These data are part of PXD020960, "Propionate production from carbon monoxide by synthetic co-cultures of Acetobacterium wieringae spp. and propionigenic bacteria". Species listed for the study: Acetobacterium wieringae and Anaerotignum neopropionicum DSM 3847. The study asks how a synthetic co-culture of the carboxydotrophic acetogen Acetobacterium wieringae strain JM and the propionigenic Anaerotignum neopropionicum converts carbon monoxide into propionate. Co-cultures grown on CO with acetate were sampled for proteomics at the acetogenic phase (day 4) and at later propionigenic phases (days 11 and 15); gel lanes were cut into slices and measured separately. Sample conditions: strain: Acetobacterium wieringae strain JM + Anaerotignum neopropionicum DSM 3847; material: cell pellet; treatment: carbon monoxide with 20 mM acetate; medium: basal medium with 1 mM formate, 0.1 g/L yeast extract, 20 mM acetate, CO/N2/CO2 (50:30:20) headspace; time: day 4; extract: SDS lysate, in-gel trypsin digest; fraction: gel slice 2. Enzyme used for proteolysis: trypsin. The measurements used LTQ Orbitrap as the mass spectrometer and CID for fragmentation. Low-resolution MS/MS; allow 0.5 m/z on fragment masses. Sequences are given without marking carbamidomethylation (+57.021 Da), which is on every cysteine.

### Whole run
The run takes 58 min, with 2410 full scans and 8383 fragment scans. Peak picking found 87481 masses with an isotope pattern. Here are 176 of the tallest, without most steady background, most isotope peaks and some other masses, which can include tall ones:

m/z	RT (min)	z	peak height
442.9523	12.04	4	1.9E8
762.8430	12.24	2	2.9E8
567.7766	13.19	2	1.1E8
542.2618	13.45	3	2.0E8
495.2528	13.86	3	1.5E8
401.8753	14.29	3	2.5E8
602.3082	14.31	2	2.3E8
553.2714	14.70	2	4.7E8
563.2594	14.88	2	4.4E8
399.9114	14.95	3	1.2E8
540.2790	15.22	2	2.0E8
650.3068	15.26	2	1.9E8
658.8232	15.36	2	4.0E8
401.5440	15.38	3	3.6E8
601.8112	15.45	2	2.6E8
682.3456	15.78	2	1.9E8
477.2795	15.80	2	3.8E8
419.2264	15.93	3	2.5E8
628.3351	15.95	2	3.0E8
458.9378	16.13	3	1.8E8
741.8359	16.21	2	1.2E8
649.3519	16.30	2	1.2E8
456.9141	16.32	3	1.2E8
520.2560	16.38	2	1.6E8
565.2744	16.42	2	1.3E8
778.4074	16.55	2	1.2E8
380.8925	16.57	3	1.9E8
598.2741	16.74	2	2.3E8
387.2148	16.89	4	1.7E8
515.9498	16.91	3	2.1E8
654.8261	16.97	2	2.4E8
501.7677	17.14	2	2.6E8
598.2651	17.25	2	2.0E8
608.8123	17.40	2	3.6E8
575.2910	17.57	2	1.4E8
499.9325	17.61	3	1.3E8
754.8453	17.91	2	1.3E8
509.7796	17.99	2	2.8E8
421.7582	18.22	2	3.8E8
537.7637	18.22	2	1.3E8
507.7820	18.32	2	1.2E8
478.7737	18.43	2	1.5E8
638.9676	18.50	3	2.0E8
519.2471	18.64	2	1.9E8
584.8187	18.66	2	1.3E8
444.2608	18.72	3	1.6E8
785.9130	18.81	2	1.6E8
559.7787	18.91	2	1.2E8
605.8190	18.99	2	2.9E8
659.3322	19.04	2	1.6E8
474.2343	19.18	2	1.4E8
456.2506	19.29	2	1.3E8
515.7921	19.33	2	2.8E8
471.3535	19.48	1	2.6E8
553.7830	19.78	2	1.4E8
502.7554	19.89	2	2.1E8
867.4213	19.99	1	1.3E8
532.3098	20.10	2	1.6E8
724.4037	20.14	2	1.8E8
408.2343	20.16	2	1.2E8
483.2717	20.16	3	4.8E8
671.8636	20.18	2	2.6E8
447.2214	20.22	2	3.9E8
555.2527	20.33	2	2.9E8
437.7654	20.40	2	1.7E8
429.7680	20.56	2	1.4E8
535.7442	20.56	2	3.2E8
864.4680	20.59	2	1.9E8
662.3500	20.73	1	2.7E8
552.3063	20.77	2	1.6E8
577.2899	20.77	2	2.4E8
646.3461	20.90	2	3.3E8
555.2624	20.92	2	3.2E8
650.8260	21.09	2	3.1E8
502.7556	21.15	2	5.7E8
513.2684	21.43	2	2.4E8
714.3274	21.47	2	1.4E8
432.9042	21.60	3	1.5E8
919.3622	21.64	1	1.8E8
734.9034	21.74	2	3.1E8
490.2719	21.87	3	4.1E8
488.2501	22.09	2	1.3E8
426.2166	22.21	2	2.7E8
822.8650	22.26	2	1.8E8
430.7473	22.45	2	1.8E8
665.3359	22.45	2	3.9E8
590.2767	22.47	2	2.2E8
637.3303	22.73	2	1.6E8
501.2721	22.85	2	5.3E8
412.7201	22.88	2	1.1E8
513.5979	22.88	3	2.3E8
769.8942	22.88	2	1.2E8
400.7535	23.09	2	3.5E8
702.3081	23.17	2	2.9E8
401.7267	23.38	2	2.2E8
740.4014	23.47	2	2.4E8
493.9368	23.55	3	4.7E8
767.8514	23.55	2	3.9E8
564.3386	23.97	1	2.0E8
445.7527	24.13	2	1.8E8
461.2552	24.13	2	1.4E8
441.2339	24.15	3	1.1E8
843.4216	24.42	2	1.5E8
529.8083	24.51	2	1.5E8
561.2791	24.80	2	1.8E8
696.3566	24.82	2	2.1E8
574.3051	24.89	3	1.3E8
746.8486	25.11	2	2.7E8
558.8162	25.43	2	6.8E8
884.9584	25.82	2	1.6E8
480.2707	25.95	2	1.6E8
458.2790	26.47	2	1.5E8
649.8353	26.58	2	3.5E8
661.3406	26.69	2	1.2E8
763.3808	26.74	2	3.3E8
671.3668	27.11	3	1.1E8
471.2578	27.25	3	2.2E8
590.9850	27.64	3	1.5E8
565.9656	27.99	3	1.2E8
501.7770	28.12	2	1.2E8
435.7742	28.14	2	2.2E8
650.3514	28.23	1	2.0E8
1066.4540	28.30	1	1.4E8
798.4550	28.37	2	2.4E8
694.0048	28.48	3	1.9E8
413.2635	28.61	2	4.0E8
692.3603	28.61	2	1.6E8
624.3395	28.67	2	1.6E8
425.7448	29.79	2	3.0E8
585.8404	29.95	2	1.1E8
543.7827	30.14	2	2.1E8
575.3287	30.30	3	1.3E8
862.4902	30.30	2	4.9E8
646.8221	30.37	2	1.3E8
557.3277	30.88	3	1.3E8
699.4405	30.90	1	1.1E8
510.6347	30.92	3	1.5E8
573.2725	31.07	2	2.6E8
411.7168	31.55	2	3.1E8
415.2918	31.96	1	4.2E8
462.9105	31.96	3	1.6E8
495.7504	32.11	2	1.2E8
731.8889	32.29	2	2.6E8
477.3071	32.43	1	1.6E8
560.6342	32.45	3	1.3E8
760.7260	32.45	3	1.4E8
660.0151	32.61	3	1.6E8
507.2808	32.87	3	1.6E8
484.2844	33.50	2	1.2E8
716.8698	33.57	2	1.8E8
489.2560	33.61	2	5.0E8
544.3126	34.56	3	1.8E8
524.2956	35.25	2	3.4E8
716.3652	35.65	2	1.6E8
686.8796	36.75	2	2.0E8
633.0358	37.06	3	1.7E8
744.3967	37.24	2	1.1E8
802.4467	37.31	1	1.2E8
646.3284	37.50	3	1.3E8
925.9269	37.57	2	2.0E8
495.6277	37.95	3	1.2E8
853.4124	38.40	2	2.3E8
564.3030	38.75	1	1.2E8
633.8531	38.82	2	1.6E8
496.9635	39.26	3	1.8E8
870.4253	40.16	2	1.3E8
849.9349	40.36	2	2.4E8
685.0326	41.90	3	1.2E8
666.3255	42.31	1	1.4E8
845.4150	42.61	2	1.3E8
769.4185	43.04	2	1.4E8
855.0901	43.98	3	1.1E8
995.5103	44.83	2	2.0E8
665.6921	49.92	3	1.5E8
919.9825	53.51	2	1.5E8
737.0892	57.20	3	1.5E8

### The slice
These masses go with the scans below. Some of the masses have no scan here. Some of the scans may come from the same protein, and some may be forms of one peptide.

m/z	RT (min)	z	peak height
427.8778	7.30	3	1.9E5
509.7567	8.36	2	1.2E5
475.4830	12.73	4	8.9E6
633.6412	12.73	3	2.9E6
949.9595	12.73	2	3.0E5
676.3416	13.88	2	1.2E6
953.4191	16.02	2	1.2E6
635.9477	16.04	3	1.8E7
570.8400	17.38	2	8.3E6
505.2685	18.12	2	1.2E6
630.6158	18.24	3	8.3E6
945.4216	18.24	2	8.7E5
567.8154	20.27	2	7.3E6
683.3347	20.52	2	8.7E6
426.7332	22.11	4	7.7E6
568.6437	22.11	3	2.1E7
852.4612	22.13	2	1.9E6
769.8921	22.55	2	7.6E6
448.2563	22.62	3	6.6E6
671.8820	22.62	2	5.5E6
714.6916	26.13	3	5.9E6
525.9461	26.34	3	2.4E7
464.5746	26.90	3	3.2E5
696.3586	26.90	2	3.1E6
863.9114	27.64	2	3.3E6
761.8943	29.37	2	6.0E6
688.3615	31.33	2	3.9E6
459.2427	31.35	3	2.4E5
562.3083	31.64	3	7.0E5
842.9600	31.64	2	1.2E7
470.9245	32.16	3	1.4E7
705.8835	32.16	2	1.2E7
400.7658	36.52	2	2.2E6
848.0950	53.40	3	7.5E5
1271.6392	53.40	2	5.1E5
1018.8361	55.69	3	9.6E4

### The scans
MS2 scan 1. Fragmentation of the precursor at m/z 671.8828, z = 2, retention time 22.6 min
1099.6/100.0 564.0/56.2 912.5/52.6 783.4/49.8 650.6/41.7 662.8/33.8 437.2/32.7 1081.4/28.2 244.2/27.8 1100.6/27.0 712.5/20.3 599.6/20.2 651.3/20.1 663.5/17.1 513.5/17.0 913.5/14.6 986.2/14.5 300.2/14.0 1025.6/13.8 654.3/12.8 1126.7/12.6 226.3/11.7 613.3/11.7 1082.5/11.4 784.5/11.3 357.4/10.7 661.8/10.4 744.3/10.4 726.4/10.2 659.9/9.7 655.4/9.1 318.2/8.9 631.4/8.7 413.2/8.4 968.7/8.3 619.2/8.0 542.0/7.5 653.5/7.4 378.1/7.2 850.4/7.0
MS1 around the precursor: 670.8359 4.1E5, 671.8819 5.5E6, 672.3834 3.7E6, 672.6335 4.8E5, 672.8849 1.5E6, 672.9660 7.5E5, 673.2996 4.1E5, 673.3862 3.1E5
Peaks accounted for: 244.2 y2, 300.2 b3-H2O, 318.2 b3, 357.4 y3, 413.2 b4-H2O, 513.5 y9++, 542.0 b5-H2O, 564.0 y10++, 599.6 y5, 613.3 b6-H2O, 619.2 y11-H2O++, 631.4 b6, 662.8 precursor-H2O++, 712.5 y6, 726.4 b7-H2O, 744.3 b7, 783.4 y7, 784.5 y7 M+1, 912.5 y8, 913.5 y8 M+1, 1025.6 y9, 1099.6 b10, 1100.6 b10 M+1, 1126.7 y10
Interpretation: SETLEAINKLPK, 0.99
From: Phosphoenolpyruvate carboxykinase (LNN31_07570, A0ABY6HIA1)

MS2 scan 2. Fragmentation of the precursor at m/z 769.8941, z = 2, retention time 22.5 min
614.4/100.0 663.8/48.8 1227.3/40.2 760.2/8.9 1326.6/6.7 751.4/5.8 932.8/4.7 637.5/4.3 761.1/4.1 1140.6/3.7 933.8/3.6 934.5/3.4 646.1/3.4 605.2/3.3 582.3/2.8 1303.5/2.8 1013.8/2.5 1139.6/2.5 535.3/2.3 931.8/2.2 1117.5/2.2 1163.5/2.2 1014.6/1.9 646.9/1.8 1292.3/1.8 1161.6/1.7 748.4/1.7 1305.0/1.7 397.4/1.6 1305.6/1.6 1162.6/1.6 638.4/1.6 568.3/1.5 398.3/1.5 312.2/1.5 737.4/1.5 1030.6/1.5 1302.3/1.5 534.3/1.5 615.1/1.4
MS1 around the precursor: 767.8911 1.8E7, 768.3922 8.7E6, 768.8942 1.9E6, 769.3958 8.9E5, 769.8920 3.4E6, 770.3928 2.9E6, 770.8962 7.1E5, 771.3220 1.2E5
Peaks accounted for: 605.2 y5, 614.4 y10++, 663.8 y11++, 751.4 y6-NH3, 934.5 b8, 1227.3 y10, 1305.6 b11, 1326.6 y11
Interpretation: VIVPQM(ox)SYEEISK, 0.90
From: Phosphoenolpyruvate carboxykinase (LNN31_07570, A0ABY6HIA1)

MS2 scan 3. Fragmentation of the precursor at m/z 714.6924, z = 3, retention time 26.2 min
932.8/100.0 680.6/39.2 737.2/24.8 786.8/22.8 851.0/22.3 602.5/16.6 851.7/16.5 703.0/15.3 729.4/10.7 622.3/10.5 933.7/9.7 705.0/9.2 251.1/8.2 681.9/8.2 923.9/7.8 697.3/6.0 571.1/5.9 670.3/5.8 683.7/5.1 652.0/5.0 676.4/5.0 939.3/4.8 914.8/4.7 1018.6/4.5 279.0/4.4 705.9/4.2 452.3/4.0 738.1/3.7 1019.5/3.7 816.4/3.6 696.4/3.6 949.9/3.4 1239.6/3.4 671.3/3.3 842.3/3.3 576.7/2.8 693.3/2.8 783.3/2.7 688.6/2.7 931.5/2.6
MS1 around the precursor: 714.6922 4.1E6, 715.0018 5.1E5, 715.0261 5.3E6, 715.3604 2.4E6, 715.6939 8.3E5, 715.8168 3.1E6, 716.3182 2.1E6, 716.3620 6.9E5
Peaks accounted for: 251.1 a2, 279.0 b2, 452.3 y8++, 571.1 b4, 602.5 y11++, 622.3 y17+++, 652.0 y12++, 670.3 b5, 680.6 y13++, 729.4 y6, 737.2 y14++, 783.3 b6, 786.8 y15++, 816.4 y7, 851.0 y16++, 932.8 y17++, 939.3 b8, 1018.6 y9, 1239.6 b11
Interpretation: DYYEVLGVGKDSSPDEIKK, 0.99
From: Chaperone protein DnaJ (dnaJ, A0ABY6HJB6)

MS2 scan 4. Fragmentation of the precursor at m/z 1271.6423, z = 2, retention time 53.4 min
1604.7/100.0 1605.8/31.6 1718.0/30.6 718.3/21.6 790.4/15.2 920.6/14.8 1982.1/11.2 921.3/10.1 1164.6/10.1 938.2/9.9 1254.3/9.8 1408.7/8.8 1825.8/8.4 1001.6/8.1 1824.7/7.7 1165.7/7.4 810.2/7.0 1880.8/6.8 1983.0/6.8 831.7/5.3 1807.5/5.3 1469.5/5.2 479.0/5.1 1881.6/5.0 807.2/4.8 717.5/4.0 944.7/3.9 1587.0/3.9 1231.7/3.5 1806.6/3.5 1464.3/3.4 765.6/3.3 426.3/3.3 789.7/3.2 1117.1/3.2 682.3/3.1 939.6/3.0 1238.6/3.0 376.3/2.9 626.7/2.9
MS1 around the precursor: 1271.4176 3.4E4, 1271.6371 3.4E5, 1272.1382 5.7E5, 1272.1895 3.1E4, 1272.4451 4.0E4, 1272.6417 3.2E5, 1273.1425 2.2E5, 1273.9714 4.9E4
Peaks accounted for: 718.3 y6, 807.2 b7-H2O, 920.6 b8-H2O, 921.3 b8-NH3, 938.2 b8, 944.7 y8, 1001.6 y9, 1164.6 y10, 1165.7 y10 M+1, 1231.7 b11-H2O, 1408.7 y12, 1587.0 y14-H2O, 1604.7 y14, 1605.8 y14 M+1, 1718.0 y15, 1824.7 b16, 1825.8 b16 M+1, 1880.8 y16, 1881.6 y16 M+1, 1982.1 y17, 1983.0 y17 M+1
Interpretation: QGFEVTYLPVDEYGLISLDDLR, 0.90
From: Cysteine desulfurase IscS (iscS_2, A0A1F2PHD2)

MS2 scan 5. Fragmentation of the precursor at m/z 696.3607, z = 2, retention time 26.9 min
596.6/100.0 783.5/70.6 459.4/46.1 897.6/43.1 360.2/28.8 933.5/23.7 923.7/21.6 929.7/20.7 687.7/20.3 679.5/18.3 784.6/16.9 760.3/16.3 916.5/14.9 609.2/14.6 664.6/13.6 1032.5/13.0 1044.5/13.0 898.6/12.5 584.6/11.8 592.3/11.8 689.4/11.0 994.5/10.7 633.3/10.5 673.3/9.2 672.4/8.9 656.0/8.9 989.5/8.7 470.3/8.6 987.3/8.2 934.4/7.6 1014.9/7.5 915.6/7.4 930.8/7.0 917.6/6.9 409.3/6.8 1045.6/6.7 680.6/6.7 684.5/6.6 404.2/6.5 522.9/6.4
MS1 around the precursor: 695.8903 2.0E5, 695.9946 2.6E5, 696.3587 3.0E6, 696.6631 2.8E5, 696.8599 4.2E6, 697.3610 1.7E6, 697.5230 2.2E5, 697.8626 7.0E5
Peaks accounted for: 360.2 y3, 459.4 y4, 522.9 y9++, 592.3 b5-NH3, 596.6 y10++, 609.2 b5, 687.7 precursor-H2O++, 689.4 b6-NH3, 783.5 y7, 784.6 y7 M+1, 897.6 y8, 898.6 y8 M+1, 915.6 b8-H2O, 916.5 b8-NH3, 917.6 b8-NH3 M+1, 933.5 b8, 934.4 b8 M+1, 1032.5 b9, 1044.5 y9, 1045.6 y9 M+1
Interpretation: SIFM(ox)NPNIVNAR, 0.99
From: Phosphoenolpyruvate carboxykinase (LNN31_07570, A0ABY6HIA1)

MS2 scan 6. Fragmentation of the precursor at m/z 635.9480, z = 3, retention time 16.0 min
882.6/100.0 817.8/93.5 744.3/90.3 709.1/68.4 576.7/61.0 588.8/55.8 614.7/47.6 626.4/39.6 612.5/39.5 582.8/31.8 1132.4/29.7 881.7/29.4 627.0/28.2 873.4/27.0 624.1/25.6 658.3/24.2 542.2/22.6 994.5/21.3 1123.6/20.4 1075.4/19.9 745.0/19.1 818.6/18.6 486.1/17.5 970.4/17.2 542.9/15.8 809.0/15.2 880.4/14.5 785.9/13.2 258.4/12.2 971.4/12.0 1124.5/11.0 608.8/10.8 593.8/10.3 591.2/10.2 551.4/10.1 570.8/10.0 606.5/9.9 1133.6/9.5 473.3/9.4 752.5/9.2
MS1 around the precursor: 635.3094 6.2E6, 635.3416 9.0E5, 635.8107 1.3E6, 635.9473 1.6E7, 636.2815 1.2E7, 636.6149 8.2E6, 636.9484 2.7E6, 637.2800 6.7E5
Peaks accounted for: 588.8 y15+++, 591.2 b6, 593.8 y10++, 612.5 y16+++, 658.3 y11++ or b12-H2O++, 709.1 y12++, 744.3 y13++, 809.0 y14-H2O++, 817.8 y14++, 873.4 y15-H2O++, 880.4 b16++, 882.6 y15++
Interpretation: AAEM(ox)ATEQLEENAAHM(ox)K, 0.99
From: Cysteine desulfurase IscS (iscS_2, A0A1F2PHD2)

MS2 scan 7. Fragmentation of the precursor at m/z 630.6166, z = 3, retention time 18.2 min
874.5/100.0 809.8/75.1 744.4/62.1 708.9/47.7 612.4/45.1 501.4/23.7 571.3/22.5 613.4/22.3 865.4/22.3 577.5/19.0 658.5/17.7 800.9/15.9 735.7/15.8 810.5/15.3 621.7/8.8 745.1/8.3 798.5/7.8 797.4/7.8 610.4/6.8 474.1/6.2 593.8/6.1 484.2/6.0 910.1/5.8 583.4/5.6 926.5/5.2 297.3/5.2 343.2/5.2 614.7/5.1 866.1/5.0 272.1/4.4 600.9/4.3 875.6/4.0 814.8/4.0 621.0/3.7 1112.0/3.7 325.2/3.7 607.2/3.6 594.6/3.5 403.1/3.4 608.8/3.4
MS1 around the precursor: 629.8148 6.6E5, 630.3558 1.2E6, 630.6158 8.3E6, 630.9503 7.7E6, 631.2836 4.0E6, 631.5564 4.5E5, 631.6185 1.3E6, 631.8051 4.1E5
Relative to scan 6, this peptide measures about 15.99 Da lighter. Recurring here: that scan's y12++ and y13++. Shifted by that mass, divided by the ion's charge: scan 6's y14++ to 809.8, y15++ to 874.5, y15+++ to 583.4.
Peaks accounted for: 272.1 b3, 403.1 b4, 474.1 b5, 484.2 y4-H2O, 577.5 y15-H2O+++, 583.4 y15+++, 658.5 y11++, 708.9 y12++, 735.7 y13-H2O++ or y13-NH3++, 744.4 y13++, 798.5 y7-H2O, 800.9 y14-H2O++, 809.8 y14++, 865.4 y15-H2O++, 874.5 y15++, 910.1 y16++
Interpretation: AAEMATEQLEENAAHM(ox)K, 0.99
From: Cysteine desulfurase IscS (iscS_2, A0A1F2PHD2)

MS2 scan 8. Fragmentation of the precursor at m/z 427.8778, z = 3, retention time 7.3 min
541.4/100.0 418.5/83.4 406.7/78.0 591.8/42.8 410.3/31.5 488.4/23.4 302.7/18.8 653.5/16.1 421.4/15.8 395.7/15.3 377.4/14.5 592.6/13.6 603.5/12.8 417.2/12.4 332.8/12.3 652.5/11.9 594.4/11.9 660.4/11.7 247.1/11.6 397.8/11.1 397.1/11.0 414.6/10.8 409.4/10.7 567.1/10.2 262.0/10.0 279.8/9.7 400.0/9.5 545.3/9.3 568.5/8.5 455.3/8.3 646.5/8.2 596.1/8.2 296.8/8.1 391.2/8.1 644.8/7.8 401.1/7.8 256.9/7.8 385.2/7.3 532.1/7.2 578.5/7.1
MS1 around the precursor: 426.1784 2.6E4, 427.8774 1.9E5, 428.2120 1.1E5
Peaks accounted for: 397.1 b8++, 455.3 y8++, 541.4 y10++, 591.8 y11++
Interpretation: VTGDDAHPEGKR, 0.90
From: Chaperone protein DnaJ (dnaJ, A0ABY6HJB6)

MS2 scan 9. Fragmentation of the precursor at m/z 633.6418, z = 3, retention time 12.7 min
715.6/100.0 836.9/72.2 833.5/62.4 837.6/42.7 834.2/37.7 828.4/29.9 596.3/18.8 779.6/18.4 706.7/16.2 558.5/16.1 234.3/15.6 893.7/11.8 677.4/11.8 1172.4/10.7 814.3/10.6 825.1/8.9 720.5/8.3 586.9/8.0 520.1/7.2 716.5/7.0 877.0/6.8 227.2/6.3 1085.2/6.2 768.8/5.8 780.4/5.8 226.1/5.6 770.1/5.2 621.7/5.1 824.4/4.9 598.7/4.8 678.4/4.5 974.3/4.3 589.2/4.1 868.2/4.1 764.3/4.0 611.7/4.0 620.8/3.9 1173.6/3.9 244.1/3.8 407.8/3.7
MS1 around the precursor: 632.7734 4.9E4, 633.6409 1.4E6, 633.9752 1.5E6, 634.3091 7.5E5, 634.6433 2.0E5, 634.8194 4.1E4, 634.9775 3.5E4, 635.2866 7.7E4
Peaks accounted for: 227.2 b2, 234.3 y2, 407.8 y8++, 520.1 y14+++, 558.5 y15+++, 586.9 y11++, 596.3 y16+++, 611.7 b10++, 677.4 y7, 678.4 y7 M+1, 706.7 y13-H2O++ or y13-NH3++, 715.6 y13++, 768.8 b14++, 779.6 y14++, 814.3 y8, 833.5 b15++, 836.9 y15++, 877.0 b16++, 893.7 y16++, 974.3 y9, 1172.4 y11, 1173.6 y11 M+1
Interpretation: IIDKPCPTCHGSGLESK, 0.99
From: Chaperone protein DnaJ (dnaJ, A0ABY6HJB6)

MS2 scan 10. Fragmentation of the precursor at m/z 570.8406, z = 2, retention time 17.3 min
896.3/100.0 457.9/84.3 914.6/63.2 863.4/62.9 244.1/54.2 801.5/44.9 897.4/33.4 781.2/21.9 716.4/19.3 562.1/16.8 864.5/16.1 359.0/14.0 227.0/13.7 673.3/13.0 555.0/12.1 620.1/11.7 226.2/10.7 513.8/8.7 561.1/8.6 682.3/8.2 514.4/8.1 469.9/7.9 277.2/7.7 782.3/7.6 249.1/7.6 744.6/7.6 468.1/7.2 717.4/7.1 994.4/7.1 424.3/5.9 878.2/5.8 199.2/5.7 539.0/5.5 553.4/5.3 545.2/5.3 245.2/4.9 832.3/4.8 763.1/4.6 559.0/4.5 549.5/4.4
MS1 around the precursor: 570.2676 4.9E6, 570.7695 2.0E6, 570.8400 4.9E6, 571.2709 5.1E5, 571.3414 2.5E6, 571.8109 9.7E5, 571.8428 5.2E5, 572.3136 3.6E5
Peaks accounted for: 199.2 a2, 227.0 b2, 457.9 y9++, 514.4 y10++, 545.2 y5, 562.1 precursor-H2O++, 673.3 y6, 744.6 y7, 801.5 y8, 914.6 y9
Interpretation: IILGAQQNGVK, 0.99
From: NAD(+)/NADH kinase (LNN31_03920, A0ABY6HJI3)

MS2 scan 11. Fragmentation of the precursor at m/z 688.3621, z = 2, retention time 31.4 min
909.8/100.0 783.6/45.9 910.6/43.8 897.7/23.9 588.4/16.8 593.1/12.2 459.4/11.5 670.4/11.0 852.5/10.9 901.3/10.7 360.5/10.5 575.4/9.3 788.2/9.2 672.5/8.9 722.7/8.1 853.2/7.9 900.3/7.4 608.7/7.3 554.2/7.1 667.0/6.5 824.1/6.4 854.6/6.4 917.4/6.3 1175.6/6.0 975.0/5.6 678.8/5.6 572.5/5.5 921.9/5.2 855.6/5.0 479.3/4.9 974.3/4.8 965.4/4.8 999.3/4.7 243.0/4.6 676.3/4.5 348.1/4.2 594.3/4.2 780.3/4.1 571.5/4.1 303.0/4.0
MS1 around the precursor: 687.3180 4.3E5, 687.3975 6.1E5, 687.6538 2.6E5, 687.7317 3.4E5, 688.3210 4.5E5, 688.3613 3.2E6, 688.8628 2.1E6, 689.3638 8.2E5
Relative to scan 5, the neutral mass is about 16.00 Da lighter. Shared peaks include scan 5's y3, y4, y7 and y8. Moved by the same mass, divided by the ion's charge: scan 5's b5 to 593.1, b8 to 917.4, y10++ to 588.4.
Peaks accounted for: 348.1 b3, 360.5 y3, 459.4 y4, 479.3 b4, 572.5 y5, 575.4 b5-H2O, 588.4 y10++, 593.1 b5, 594.3 b5 M+1, 672.5 b6-H2O, 783.6 y7, 897.7 y8, 917.4 b8, 1175.6 y10
Interpretation: SIFMNPNIVNAR, 0.99
From: Phosphoenolpyruvate carboxykinase (LNN31_07570, A0ABY6HIA1)

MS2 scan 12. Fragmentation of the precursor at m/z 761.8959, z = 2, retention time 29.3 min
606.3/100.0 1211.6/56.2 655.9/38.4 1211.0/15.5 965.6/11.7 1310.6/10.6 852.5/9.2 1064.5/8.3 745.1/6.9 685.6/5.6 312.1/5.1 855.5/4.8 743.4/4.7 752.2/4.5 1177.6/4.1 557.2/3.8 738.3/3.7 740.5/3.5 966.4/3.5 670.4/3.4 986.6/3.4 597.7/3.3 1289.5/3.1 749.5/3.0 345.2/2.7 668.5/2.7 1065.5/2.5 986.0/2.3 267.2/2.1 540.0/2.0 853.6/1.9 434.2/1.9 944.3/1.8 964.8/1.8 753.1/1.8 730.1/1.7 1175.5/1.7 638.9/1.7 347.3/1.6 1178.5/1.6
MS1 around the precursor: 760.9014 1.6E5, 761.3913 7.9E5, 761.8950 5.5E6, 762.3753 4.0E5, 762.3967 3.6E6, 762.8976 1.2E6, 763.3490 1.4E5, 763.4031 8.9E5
Against scan 2, this peptide measures about 16.00 Da lighter. Moved by the same mass, divided by the ion's charge: scan 2's b11 to 1289.5, y10 to 1211.6, y10++ to 606.3, y11 to 1310.6, y11++ to 655.9.
Peaks accounted for: 312.1 b3, 347.3 y3, 606.3 y10++, 655.9 y11++, 668.5 b6, 738.3 b7-NH3, 855.5 y7, 986.6 y8, 1211.6 y10, 1289.5 b11, 1310.6 y11
Interpretation: VIVPQMSYEEISK, 0.99
From: Phosphoenolpyruvate carboxykinase (LNN31_07570, A0ABY6HIA1)

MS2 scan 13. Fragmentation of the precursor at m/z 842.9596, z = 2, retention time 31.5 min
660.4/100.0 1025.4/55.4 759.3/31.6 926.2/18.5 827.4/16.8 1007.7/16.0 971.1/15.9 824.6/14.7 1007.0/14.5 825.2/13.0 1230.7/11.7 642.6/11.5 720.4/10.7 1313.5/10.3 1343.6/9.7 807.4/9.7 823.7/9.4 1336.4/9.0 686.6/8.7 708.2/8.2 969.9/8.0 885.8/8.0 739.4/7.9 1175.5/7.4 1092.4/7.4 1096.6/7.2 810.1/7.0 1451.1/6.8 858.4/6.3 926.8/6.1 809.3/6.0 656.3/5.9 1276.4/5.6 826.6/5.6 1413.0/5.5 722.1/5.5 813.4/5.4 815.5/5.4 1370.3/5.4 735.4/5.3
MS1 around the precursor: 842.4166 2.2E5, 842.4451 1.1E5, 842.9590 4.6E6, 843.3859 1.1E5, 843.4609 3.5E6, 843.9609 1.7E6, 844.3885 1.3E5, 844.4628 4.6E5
Peaks accounted for: 660.4 y6, 708.2 y14++, 759.3 y7, 807.4 y16++, 809.3 b9-H2O, 827.4 b9, 858.4 y8, 926.2 b10, 1025.4 b11, 1230.7 y12, 1343.6 y13
Interpretation: AQAALGDSIVVPTIDSK, 0.99
From: Chaperone protein DnaJ (dnaJ, A0ABY6HJB6)

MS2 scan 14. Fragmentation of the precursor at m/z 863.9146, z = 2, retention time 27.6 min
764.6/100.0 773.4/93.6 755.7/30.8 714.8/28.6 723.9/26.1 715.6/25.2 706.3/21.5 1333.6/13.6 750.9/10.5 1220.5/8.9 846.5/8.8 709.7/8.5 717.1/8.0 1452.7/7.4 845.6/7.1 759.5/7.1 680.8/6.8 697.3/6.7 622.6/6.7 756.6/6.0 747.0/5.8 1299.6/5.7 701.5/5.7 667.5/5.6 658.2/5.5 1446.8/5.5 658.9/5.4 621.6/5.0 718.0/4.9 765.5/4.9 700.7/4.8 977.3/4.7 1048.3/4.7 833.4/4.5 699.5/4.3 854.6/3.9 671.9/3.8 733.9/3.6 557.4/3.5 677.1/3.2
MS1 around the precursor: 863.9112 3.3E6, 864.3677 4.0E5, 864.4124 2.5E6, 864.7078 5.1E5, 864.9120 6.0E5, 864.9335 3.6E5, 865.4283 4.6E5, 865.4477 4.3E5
Peaks accounted for: 714.8 b16-H2O++, 723.9 b16++, 764.6 b17-H2O++, 773.4 b17++, 833.4 b9, 977.3 b11, 1220.5 b14, 1299.6 y13, 1333.6 b15, 1446.8 b16
Interpretation: GQGNAGPNHGSAGDLLVY, 0.99
From: Chaperone protein DnaJ (dnaJ, A0ABY6HJB6)

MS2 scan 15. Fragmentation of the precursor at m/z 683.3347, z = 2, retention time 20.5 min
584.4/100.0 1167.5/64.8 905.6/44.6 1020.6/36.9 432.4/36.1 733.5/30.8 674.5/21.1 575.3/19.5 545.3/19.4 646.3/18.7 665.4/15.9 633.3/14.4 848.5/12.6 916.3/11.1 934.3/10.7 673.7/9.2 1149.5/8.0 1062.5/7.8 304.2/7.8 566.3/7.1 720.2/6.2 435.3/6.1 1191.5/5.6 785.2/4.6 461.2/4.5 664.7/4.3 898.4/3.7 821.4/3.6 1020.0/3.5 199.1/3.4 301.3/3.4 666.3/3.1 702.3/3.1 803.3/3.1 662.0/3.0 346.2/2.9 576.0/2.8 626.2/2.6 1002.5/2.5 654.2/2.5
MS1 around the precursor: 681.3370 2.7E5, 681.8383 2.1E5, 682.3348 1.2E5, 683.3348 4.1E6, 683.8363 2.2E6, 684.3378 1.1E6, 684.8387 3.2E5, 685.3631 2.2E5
Peaks accounted for: 199.1 b2, 304.2 y2, 346.2 b3, 432.4 y3, 461.2 b4, 545.3 y4, 575.3 y10-H2O++, 584.4 y10++, 633.3 b6, 646.3 y5, 674.5 precursor-H2O++, 702.3 b7-H2O, 720.2 b7, 733.5 y6, 803.3 b8-H2O, 821.4 b8, 848.5 y7, 905.6 y8, 916.3 b9-H2O, 934.3 b9, 1002.5 y9-H2O, 1020.6 y9, 1062.5 b10, 1149.5 y10-H2O, 1167.5 y10, 1191.5 b11
Interpretation: VVFDGDSTIQER, 0.99
From: Nucleoid-associated protein (LNN31_03305, A0ABY6HFZ8)

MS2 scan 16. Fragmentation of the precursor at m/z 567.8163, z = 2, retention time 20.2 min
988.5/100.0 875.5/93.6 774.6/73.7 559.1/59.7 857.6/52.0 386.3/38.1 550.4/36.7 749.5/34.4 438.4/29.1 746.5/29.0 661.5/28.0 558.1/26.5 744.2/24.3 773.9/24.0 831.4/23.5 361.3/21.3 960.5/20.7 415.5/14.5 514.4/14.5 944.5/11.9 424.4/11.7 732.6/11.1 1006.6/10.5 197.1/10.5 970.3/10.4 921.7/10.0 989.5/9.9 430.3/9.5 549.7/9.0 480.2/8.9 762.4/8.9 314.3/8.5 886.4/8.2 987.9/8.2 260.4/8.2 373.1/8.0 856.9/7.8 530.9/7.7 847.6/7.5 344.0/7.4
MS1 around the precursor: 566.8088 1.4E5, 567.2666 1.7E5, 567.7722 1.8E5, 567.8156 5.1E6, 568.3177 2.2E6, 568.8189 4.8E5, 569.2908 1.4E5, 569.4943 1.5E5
Peaks accounted for: 197.1 b2-NH3, 260.4 y2, 361.3 y3, 386.3 b4, 438.4 b8++, 514.4 b5, 559.1 precursor-H2O++, 661.5 b6, 732.6 y6-NH3, 749.5 y6, 774.6 b7, 857.6 b8-H2O, 875.5 b8, 921.7 y8, 988.5 b9, 989.5 b9 M+1
Interpretation: GRGDQFITIK, 0.99
From: Chaperone protein DnaJ (dnaJ, A0ABY6HJB6)

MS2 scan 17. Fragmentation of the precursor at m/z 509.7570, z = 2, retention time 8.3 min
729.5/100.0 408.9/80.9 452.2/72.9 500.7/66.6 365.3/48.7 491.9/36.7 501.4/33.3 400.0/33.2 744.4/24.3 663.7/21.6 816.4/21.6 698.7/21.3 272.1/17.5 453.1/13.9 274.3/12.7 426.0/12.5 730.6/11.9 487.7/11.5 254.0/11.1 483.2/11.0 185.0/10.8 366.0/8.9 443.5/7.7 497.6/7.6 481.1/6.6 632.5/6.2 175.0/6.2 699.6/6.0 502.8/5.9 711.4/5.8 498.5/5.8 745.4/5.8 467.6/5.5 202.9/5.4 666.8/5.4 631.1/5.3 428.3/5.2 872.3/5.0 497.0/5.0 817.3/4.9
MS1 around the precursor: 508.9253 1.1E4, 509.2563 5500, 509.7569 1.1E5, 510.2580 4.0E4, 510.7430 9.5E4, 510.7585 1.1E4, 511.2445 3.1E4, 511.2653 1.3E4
Against scan 3, this peptide measures about 1123.56 Da lighter. The peaks in common include scan 3's y6, y7 and y8++.
Peaks accounted for: 175.0 a2, 185.0 b2-H2O, 202.9 b2, 272.1 b3-H2O, 365.3 y6++, 400.0 y7-H2O++, 408.9 y7++, 452.2 y8++, 500.7 precursor-H2O++, 632.5 y5, 711.4 y6-H2O, 729.5 y6, 730.6 y6 M+1, 744.4 b7, 745.4 b7 M+1, 816.4 y7, 817.3 y7 M+1, 872.3 b8
Interpretation: DSSPDEIKK, 0.99
From: Chaperone protein DnaJ (dnaJ, A0ABY6HJB6)

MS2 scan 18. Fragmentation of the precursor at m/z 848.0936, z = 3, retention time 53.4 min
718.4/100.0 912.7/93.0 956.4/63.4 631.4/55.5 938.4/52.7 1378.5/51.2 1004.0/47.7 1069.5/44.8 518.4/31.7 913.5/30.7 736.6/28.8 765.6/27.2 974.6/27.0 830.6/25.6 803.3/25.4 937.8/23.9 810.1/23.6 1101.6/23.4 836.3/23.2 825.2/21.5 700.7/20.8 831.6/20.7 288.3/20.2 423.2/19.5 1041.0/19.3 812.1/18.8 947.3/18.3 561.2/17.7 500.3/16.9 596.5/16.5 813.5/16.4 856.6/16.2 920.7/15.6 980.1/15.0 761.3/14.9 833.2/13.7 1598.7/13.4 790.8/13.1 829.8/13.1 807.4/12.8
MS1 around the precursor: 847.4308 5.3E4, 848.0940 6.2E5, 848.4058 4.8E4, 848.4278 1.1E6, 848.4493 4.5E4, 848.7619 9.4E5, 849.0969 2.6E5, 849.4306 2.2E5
Peaks accounted for: 288.3 y2, 500.3 y4-H2O, 518.4 y4, 561.2 b5, 631.4 y5, 718.4 y6, 803.3 y14++, 807.4 b7-H2O, 813.5 y7-H2O, 825.2 b7, 856.6 b15++, 912.7 b16++, 938.4 b8, 956.4 b17++, 1004.0 b18-H2O++, 1041.0 y18++, 1378.5 b12, 1598.7 b14
Interpretation: QGFEVTYLPVDEYGLISLDDLR, 0.99
From: Cysteine desulfurase IscS (iscS_2, A0A1F2PHD2)

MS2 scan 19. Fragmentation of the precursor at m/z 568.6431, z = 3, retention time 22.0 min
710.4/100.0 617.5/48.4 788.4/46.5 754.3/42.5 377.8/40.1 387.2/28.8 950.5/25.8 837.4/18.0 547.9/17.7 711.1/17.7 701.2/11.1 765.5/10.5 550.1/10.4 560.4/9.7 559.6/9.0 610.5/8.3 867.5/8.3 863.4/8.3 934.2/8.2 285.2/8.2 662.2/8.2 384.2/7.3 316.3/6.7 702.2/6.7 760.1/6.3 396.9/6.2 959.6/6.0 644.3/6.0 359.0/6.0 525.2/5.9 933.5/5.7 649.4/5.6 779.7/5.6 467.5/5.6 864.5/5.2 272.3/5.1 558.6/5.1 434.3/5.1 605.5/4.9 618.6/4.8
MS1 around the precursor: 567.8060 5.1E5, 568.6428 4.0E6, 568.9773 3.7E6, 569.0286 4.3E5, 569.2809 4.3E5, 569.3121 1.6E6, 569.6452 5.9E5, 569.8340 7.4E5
Peaks accounted for: 285.2 b3, 377.8 y7++, 434.3 y8++, 547.9 y10++, 560.4 y5, 605.5 y11++, 610.5 b6, 617.5 y6, 618.6 y6 M+1, 662.2 y12++, 701.2 b14++, 710.4 y13++, 754.3 y7, 760.1 y14++, 765.5 b15++, 788.4 y15++, 837.4 b8, 867.5 y8, 950.5 b9
Interpretation: KGVPIDNLIHGGAQER, 0.99
From: Cysteine desulfurase IscS (iscS_2, A0A1F2PHD2)

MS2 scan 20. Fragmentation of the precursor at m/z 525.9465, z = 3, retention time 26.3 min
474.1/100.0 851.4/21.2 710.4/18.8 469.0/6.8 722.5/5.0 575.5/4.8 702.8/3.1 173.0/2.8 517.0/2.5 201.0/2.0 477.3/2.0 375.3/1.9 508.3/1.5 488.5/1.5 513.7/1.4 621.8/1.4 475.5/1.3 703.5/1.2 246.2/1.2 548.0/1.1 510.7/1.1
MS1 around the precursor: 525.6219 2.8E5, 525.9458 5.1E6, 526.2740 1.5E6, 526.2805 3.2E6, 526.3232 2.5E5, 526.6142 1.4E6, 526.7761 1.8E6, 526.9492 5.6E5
Peaks accounted for: 474.1 y13+++, 710.4 y13++
Interpretation: GVPIDNLIHGGAQER, 0.60; alternatively another sequence or form, 0.40
From: Cysteine desulfurase IscS (iscS_2, A0A1F2PHD2), if the peptide is right

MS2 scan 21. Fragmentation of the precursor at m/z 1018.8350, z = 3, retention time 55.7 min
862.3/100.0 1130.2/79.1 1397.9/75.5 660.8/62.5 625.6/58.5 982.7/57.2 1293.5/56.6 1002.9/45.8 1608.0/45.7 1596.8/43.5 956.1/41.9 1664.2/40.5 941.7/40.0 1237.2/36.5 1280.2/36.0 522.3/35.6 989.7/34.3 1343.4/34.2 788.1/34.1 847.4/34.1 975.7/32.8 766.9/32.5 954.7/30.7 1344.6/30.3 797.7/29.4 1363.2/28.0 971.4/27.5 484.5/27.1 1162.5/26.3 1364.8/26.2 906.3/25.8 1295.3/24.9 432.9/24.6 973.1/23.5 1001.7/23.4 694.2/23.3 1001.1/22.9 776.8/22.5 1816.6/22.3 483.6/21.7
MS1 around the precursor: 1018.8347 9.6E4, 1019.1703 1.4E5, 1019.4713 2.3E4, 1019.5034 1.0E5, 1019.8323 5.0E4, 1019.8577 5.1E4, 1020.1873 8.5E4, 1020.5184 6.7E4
Peaks accounted for: no ion series assigned
Interpretation: unassigned

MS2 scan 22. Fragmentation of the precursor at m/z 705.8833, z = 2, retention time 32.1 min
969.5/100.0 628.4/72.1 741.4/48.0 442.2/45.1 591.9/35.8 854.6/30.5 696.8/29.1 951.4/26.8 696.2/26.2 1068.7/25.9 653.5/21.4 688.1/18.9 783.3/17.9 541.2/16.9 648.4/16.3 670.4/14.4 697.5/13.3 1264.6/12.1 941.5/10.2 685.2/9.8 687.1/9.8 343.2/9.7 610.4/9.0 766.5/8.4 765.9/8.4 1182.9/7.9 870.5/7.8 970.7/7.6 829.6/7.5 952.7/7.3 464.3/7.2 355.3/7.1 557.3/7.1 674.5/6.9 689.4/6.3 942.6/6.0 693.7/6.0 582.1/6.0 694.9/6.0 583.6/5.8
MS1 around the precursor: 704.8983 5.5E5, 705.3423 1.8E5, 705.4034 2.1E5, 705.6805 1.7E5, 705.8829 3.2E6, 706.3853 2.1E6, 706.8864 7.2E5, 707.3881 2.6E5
Peaks accounted for: 343.2 b3, 355.3 y3, 442.2 y4 or b4, 541.2 y5, 557.3 b5, 591.9 y11++, 610.4 y6-H2O, 628.4 y6, 648.4 y12++, 670.4 b6, 696.8 precursor-H2O++, 741.4 y7, 783.3 b7, 854.6 y8, 870.5 b8, 941.5 a9, 969.5 y9, 1068.7 y10, 1264.6 b12
Interpretation: DLNVDLLSVSAHK, 0.99
From: Cysteine desulfurase IscS (iscS_2, A0A1F2PHD2)

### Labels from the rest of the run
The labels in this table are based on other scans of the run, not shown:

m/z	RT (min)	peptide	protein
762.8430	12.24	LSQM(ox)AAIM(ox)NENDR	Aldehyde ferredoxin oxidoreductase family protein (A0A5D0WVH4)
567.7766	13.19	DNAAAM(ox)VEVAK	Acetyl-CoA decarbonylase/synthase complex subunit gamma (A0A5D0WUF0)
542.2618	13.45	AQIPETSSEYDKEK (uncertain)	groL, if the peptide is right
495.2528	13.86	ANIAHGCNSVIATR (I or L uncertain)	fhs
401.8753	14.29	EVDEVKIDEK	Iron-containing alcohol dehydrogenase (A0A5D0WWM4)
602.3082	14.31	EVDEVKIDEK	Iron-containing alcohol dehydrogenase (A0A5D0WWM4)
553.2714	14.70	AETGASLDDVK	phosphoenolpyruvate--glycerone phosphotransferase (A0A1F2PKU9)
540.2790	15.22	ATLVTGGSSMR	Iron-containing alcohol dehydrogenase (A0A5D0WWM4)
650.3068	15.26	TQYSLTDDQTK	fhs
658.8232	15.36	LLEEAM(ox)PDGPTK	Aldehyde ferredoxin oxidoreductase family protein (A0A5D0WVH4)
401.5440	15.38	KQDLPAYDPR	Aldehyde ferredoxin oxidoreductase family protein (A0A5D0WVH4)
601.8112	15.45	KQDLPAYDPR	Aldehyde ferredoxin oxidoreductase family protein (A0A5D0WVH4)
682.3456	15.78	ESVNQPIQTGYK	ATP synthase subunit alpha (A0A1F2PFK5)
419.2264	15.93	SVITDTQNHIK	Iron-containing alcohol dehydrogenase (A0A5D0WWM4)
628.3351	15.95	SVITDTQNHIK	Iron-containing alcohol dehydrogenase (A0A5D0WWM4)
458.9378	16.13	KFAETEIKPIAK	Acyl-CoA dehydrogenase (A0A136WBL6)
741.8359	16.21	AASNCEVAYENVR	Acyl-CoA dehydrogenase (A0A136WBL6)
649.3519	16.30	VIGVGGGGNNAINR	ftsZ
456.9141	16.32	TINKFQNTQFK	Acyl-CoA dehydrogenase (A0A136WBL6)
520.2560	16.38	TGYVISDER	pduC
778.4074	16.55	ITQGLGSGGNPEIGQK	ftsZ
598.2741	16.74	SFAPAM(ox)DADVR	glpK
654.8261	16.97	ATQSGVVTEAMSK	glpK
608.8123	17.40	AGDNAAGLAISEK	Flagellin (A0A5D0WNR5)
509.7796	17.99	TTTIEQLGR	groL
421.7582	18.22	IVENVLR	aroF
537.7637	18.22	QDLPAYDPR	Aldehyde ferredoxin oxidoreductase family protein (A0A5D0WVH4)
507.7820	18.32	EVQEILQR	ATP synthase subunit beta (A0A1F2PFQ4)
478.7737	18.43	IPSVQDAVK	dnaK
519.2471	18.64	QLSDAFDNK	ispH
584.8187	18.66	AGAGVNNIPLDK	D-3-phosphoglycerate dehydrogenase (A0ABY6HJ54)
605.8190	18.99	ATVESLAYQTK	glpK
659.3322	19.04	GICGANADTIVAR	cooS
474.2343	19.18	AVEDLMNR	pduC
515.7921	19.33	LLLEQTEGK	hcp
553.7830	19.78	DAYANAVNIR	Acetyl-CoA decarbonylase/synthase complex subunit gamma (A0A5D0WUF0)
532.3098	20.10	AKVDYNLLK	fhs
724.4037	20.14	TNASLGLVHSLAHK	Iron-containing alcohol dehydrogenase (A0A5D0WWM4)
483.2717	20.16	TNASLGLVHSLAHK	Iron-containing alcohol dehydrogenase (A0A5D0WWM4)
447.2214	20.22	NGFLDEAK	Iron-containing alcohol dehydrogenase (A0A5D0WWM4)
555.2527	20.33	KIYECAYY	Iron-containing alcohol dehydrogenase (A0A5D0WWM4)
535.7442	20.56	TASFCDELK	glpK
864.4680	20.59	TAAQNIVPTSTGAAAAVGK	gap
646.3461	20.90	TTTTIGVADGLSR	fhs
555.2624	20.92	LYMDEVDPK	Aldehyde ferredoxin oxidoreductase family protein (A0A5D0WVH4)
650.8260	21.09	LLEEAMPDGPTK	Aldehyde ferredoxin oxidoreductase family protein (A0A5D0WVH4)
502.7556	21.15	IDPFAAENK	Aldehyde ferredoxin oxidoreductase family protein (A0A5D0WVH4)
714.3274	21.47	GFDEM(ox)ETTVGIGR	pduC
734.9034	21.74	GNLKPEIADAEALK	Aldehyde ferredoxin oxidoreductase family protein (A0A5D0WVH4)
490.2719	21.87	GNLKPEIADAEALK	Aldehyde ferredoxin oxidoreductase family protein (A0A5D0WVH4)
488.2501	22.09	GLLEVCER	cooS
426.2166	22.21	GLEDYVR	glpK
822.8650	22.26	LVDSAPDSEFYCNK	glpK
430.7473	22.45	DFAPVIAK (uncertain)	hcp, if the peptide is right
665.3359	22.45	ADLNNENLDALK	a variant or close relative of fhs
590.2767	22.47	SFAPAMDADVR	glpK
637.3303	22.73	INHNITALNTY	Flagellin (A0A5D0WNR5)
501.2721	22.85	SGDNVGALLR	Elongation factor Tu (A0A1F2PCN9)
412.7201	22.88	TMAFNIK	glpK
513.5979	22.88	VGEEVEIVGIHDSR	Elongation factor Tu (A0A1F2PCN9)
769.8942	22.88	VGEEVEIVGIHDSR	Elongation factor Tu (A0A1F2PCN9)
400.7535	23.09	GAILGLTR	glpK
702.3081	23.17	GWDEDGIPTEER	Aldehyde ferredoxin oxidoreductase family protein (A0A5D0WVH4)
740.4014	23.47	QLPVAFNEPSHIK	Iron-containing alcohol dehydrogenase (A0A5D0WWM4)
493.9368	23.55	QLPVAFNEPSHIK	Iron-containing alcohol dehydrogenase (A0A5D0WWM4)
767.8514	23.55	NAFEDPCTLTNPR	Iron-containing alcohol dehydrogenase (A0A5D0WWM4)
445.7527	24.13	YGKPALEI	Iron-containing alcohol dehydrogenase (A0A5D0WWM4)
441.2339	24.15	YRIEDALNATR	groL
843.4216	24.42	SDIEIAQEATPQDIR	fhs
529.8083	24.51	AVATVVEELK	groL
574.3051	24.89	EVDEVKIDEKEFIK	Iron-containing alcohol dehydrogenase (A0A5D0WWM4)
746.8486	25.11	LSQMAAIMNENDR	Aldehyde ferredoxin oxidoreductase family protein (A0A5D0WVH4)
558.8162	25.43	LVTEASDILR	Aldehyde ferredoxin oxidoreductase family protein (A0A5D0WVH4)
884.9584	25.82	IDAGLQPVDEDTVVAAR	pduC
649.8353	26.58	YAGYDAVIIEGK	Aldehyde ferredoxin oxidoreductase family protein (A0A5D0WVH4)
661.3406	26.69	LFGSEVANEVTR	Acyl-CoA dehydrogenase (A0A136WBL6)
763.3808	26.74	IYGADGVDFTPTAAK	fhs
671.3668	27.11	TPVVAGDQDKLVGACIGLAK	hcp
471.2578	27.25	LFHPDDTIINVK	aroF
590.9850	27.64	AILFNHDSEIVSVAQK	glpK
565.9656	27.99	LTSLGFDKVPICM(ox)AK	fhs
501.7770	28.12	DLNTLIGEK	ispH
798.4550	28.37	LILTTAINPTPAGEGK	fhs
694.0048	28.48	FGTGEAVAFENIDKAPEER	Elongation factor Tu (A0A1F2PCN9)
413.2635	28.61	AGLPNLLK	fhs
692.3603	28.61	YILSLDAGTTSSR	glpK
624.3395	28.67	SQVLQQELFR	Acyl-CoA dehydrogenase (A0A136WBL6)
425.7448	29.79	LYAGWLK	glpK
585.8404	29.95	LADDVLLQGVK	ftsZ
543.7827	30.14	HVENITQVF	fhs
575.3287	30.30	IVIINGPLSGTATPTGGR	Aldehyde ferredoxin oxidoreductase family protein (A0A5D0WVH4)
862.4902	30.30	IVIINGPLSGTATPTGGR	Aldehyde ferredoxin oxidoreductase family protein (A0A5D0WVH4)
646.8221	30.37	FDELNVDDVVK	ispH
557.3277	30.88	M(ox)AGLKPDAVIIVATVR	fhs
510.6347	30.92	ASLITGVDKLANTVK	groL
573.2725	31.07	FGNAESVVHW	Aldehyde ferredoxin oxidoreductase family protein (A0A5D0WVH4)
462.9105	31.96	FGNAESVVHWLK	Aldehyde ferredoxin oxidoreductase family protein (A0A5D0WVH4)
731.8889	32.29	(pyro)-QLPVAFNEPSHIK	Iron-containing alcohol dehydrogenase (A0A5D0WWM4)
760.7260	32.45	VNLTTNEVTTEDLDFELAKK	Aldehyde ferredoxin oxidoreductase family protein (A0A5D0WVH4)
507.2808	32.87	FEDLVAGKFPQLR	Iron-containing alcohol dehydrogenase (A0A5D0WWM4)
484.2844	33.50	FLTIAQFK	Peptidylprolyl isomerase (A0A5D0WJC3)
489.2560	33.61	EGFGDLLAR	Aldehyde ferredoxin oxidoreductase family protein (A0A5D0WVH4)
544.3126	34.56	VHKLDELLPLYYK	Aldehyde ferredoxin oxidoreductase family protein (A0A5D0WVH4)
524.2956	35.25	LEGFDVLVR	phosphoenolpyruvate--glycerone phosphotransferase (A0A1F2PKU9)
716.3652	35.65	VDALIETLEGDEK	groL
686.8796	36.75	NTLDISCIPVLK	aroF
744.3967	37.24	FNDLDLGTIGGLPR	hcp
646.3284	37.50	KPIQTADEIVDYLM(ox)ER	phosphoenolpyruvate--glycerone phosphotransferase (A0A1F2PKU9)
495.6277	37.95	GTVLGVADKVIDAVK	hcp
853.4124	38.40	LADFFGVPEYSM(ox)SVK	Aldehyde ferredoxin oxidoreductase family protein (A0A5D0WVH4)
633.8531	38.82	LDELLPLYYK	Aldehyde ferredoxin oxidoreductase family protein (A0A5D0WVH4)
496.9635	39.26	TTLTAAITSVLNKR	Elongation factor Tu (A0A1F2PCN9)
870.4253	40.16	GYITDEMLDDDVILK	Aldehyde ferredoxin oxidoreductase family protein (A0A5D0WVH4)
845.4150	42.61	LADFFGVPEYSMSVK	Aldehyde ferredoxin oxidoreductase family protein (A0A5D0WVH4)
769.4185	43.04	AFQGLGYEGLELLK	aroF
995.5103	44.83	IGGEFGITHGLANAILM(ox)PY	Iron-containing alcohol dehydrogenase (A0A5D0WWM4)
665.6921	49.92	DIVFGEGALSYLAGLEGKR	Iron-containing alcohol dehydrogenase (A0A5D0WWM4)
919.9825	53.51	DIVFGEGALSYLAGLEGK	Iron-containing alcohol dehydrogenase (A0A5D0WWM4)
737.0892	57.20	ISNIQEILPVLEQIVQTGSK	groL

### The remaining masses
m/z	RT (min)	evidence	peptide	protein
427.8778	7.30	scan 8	VTGDDAHPEGKR	dnaJ
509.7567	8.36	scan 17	DSSPDEIKK	dnaJ
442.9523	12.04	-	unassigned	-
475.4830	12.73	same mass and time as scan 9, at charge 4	IIDKPCPTCHGSGLESK	dnaJ
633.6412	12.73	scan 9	IIDKPCPTCHGSGLESK	dnaJ
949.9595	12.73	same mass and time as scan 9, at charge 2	IIDKPCPTCHGSGLESK	dnaJ
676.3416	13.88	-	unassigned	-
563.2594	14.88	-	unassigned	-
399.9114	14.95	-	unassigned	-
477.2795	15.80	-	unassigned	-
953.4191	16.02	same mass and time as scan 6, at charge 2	AAEM(ox)ATEQLEENAAHM(ox)K	Cysteine desulfurase IscS (A0A1F2PHD2)
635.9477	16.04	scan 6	AAEM(ox)ATEQLEENAAHM(ox)K	Cysteine desulfurase IscS (A0A1F2PHD2)
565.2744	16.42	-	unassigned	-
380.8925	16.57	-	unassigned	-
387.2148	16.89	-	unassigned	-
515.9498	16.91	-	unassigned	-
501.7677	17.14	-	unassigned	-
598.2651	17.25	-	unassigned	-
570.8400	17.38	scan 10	IILGAQQNGVK	NAD(+)/NADH kinase (A0ABY6HJI3)
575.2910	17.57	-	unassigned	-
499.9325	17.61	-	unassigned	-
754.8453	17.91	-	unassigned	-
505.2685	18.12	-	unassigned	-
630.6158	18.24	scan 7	AAEMATEQLEENAAHM(ox)K	Cysteine desulfurase IscS (A0A1F2PHD2)
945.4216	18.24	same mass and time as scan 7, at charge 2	AAEMATEQLEENAAHM(ox)K	Cysteine desulfurase IscS (A0A1F2PHD2)
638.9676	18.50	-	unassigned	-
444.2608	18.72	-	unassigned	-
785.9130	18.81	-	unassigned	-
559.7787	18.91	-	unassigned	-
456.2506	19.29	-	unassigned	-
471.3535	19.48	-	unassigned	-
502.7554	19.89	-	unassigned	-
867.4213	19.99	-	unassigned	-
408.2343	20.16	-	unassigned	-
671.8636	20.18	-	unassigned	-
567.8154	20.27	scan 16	GRGDQFITIK	dnaJ
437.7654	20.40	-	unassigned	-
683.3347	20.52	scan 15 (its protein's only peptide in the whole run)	VVFDGDSTIQER	Nucleoid-associated protein (A0ABY6HFZ8) (rests on one peptide)
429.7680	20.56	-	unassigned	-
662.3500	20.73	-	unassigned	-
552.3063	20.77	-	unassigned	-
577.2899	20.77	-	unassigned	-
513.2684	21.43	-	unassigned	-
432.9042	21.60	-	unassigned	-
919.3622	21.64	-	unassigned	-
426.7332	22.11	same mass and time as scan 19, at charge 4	KGVPIDNLIHGGAQER	Cysteine desulfurase IscS (A0A1F2PHD2)
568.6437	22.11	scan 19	KGVPIDNLIHGGAQER	Cysteine desulfurase IscS (A0A1F2PHD2)
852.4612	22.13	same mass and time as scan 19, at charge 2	KGVPIDNLIHGGAQER	Cysteine desulfurase IscS (A0A1F2PHD2)
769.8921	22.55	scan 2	VIVPQM(ox)SYEEISK	Phosphoenolpyruvate carboxykinase (A0ABY6HIA1)
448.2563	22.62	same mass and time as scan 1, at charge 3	SETLEAINKLPK	Phosphoenolpyruvate carboxykinase (A0ABY6HIA1)
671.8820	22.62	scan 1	SETLEAINKLPK	Phosphoenolpyruvate carboxykinase (A0ABY6HIA1)
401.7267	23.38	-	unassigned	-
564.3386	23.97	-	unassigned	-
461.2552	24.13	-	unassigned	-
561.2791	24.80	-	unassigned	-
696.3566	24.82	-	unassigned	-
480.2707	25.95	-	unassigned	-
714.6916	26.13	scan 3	DYYEVLGVGKDSSPDEIKK	dnaJ
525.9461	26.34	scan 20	GVPIDNLIHGGAQER (uncertain)	Cysteine desulfurase IscS (A0A1F2PHD2), if the peptide is right
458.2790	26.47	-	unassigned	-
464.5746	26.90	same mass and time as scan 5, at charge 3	SIFM(ox)NPNIVNAR	Phosphoenolpyruvate carboxykinase (A0ABY6HIA1)
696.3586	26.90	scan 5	SIFM(ox)NPNIVNAR	Phosphoenolpyruvate carboxykinase (A0ABY6HIA1)
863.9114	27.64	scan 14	GQGNAGPNHGSAGDLLVY	dnaJ
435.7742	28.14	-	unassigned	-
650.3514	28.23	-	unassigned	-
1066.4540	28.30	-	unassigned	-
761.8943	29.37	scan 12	VIVPQMSYEEISK	Phosphoenolpyruvate carboxykinase (A0ABY6HIA1)
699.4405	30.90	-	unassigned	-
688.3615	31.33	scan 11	SIFMNPNIVNAR	Phosphoenolpyruvate carboxykinase (A0ABY6HIA1)
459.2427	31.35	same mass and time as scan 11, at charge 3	SIFMNPNIVNAR	Phosphoenolpyruvate carboxykinase (A0ABY6HIA1)
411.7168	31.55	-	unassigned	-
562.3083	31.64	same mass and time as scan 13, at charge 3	AQAALGDSIVVPTIDSK	dnaJ
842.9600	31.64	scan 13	AQAALGDSIVVPTIDSK	dnaJ
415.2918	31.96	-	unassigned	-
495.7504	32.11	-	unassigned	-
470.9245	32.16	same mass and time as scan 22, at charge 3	DLNVDLLSVSAHK	Cysteine desulfurase IscS (A0A1F2PHD2)
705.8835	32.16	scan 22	DLNVDLLSVSAHK	Cysteine desulfurase IscS (A0A1F2PHD2)
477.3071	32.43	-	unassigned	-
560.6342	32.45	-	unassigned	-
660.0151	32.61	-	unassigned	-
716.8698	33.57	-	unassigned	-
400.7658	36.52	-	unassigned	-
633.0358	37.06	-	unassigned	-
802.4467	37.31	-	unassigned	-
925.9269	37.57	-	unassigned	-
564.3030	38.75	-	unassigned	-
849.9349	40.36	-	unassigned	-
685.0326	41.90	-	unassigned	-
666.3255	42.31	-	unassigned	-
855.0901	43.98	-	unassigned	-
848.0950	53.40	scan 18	QGFEVTYLPVDEYGLISLDDLR	Cysteine desulfurase IscS (A0A1F2PHD2)
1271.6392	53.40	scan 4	QGFEVTYLPVDEYGLISLDDLR	Cysteine desulfurase IscS (A0A1F2PHD2)
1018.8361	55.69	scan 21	unassigned	-

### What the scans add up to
- Scans 1, 2, 5, 11 and 12: 3 peptides of Phosphoenolpyruvate carboxykinase (LNN31_07570, A0ABY6HIA1). These scans cover residues 383-394 and 446-470 of its 593 residues.
- Scans 3, 8, 9, 13, 14, 16 and 17: 7 peptides of Chaperone protein DnaJ (dnaJ, A0ABY6HJB6). These scans cover residues 6-24, 206-222, 244-261, 286-302, 331-340 and 361-372 of its 390 residues.
- Scans 4, 6, 7, 18, 19 and 22: 4 peptides of Cysteine desulfurase IscS (iscS_2, A0A1F2PHD2). These scans cover residues 113-134, 190-202, 216-231 and 249-265 of its 402 residues. Scan 20 may belong here too.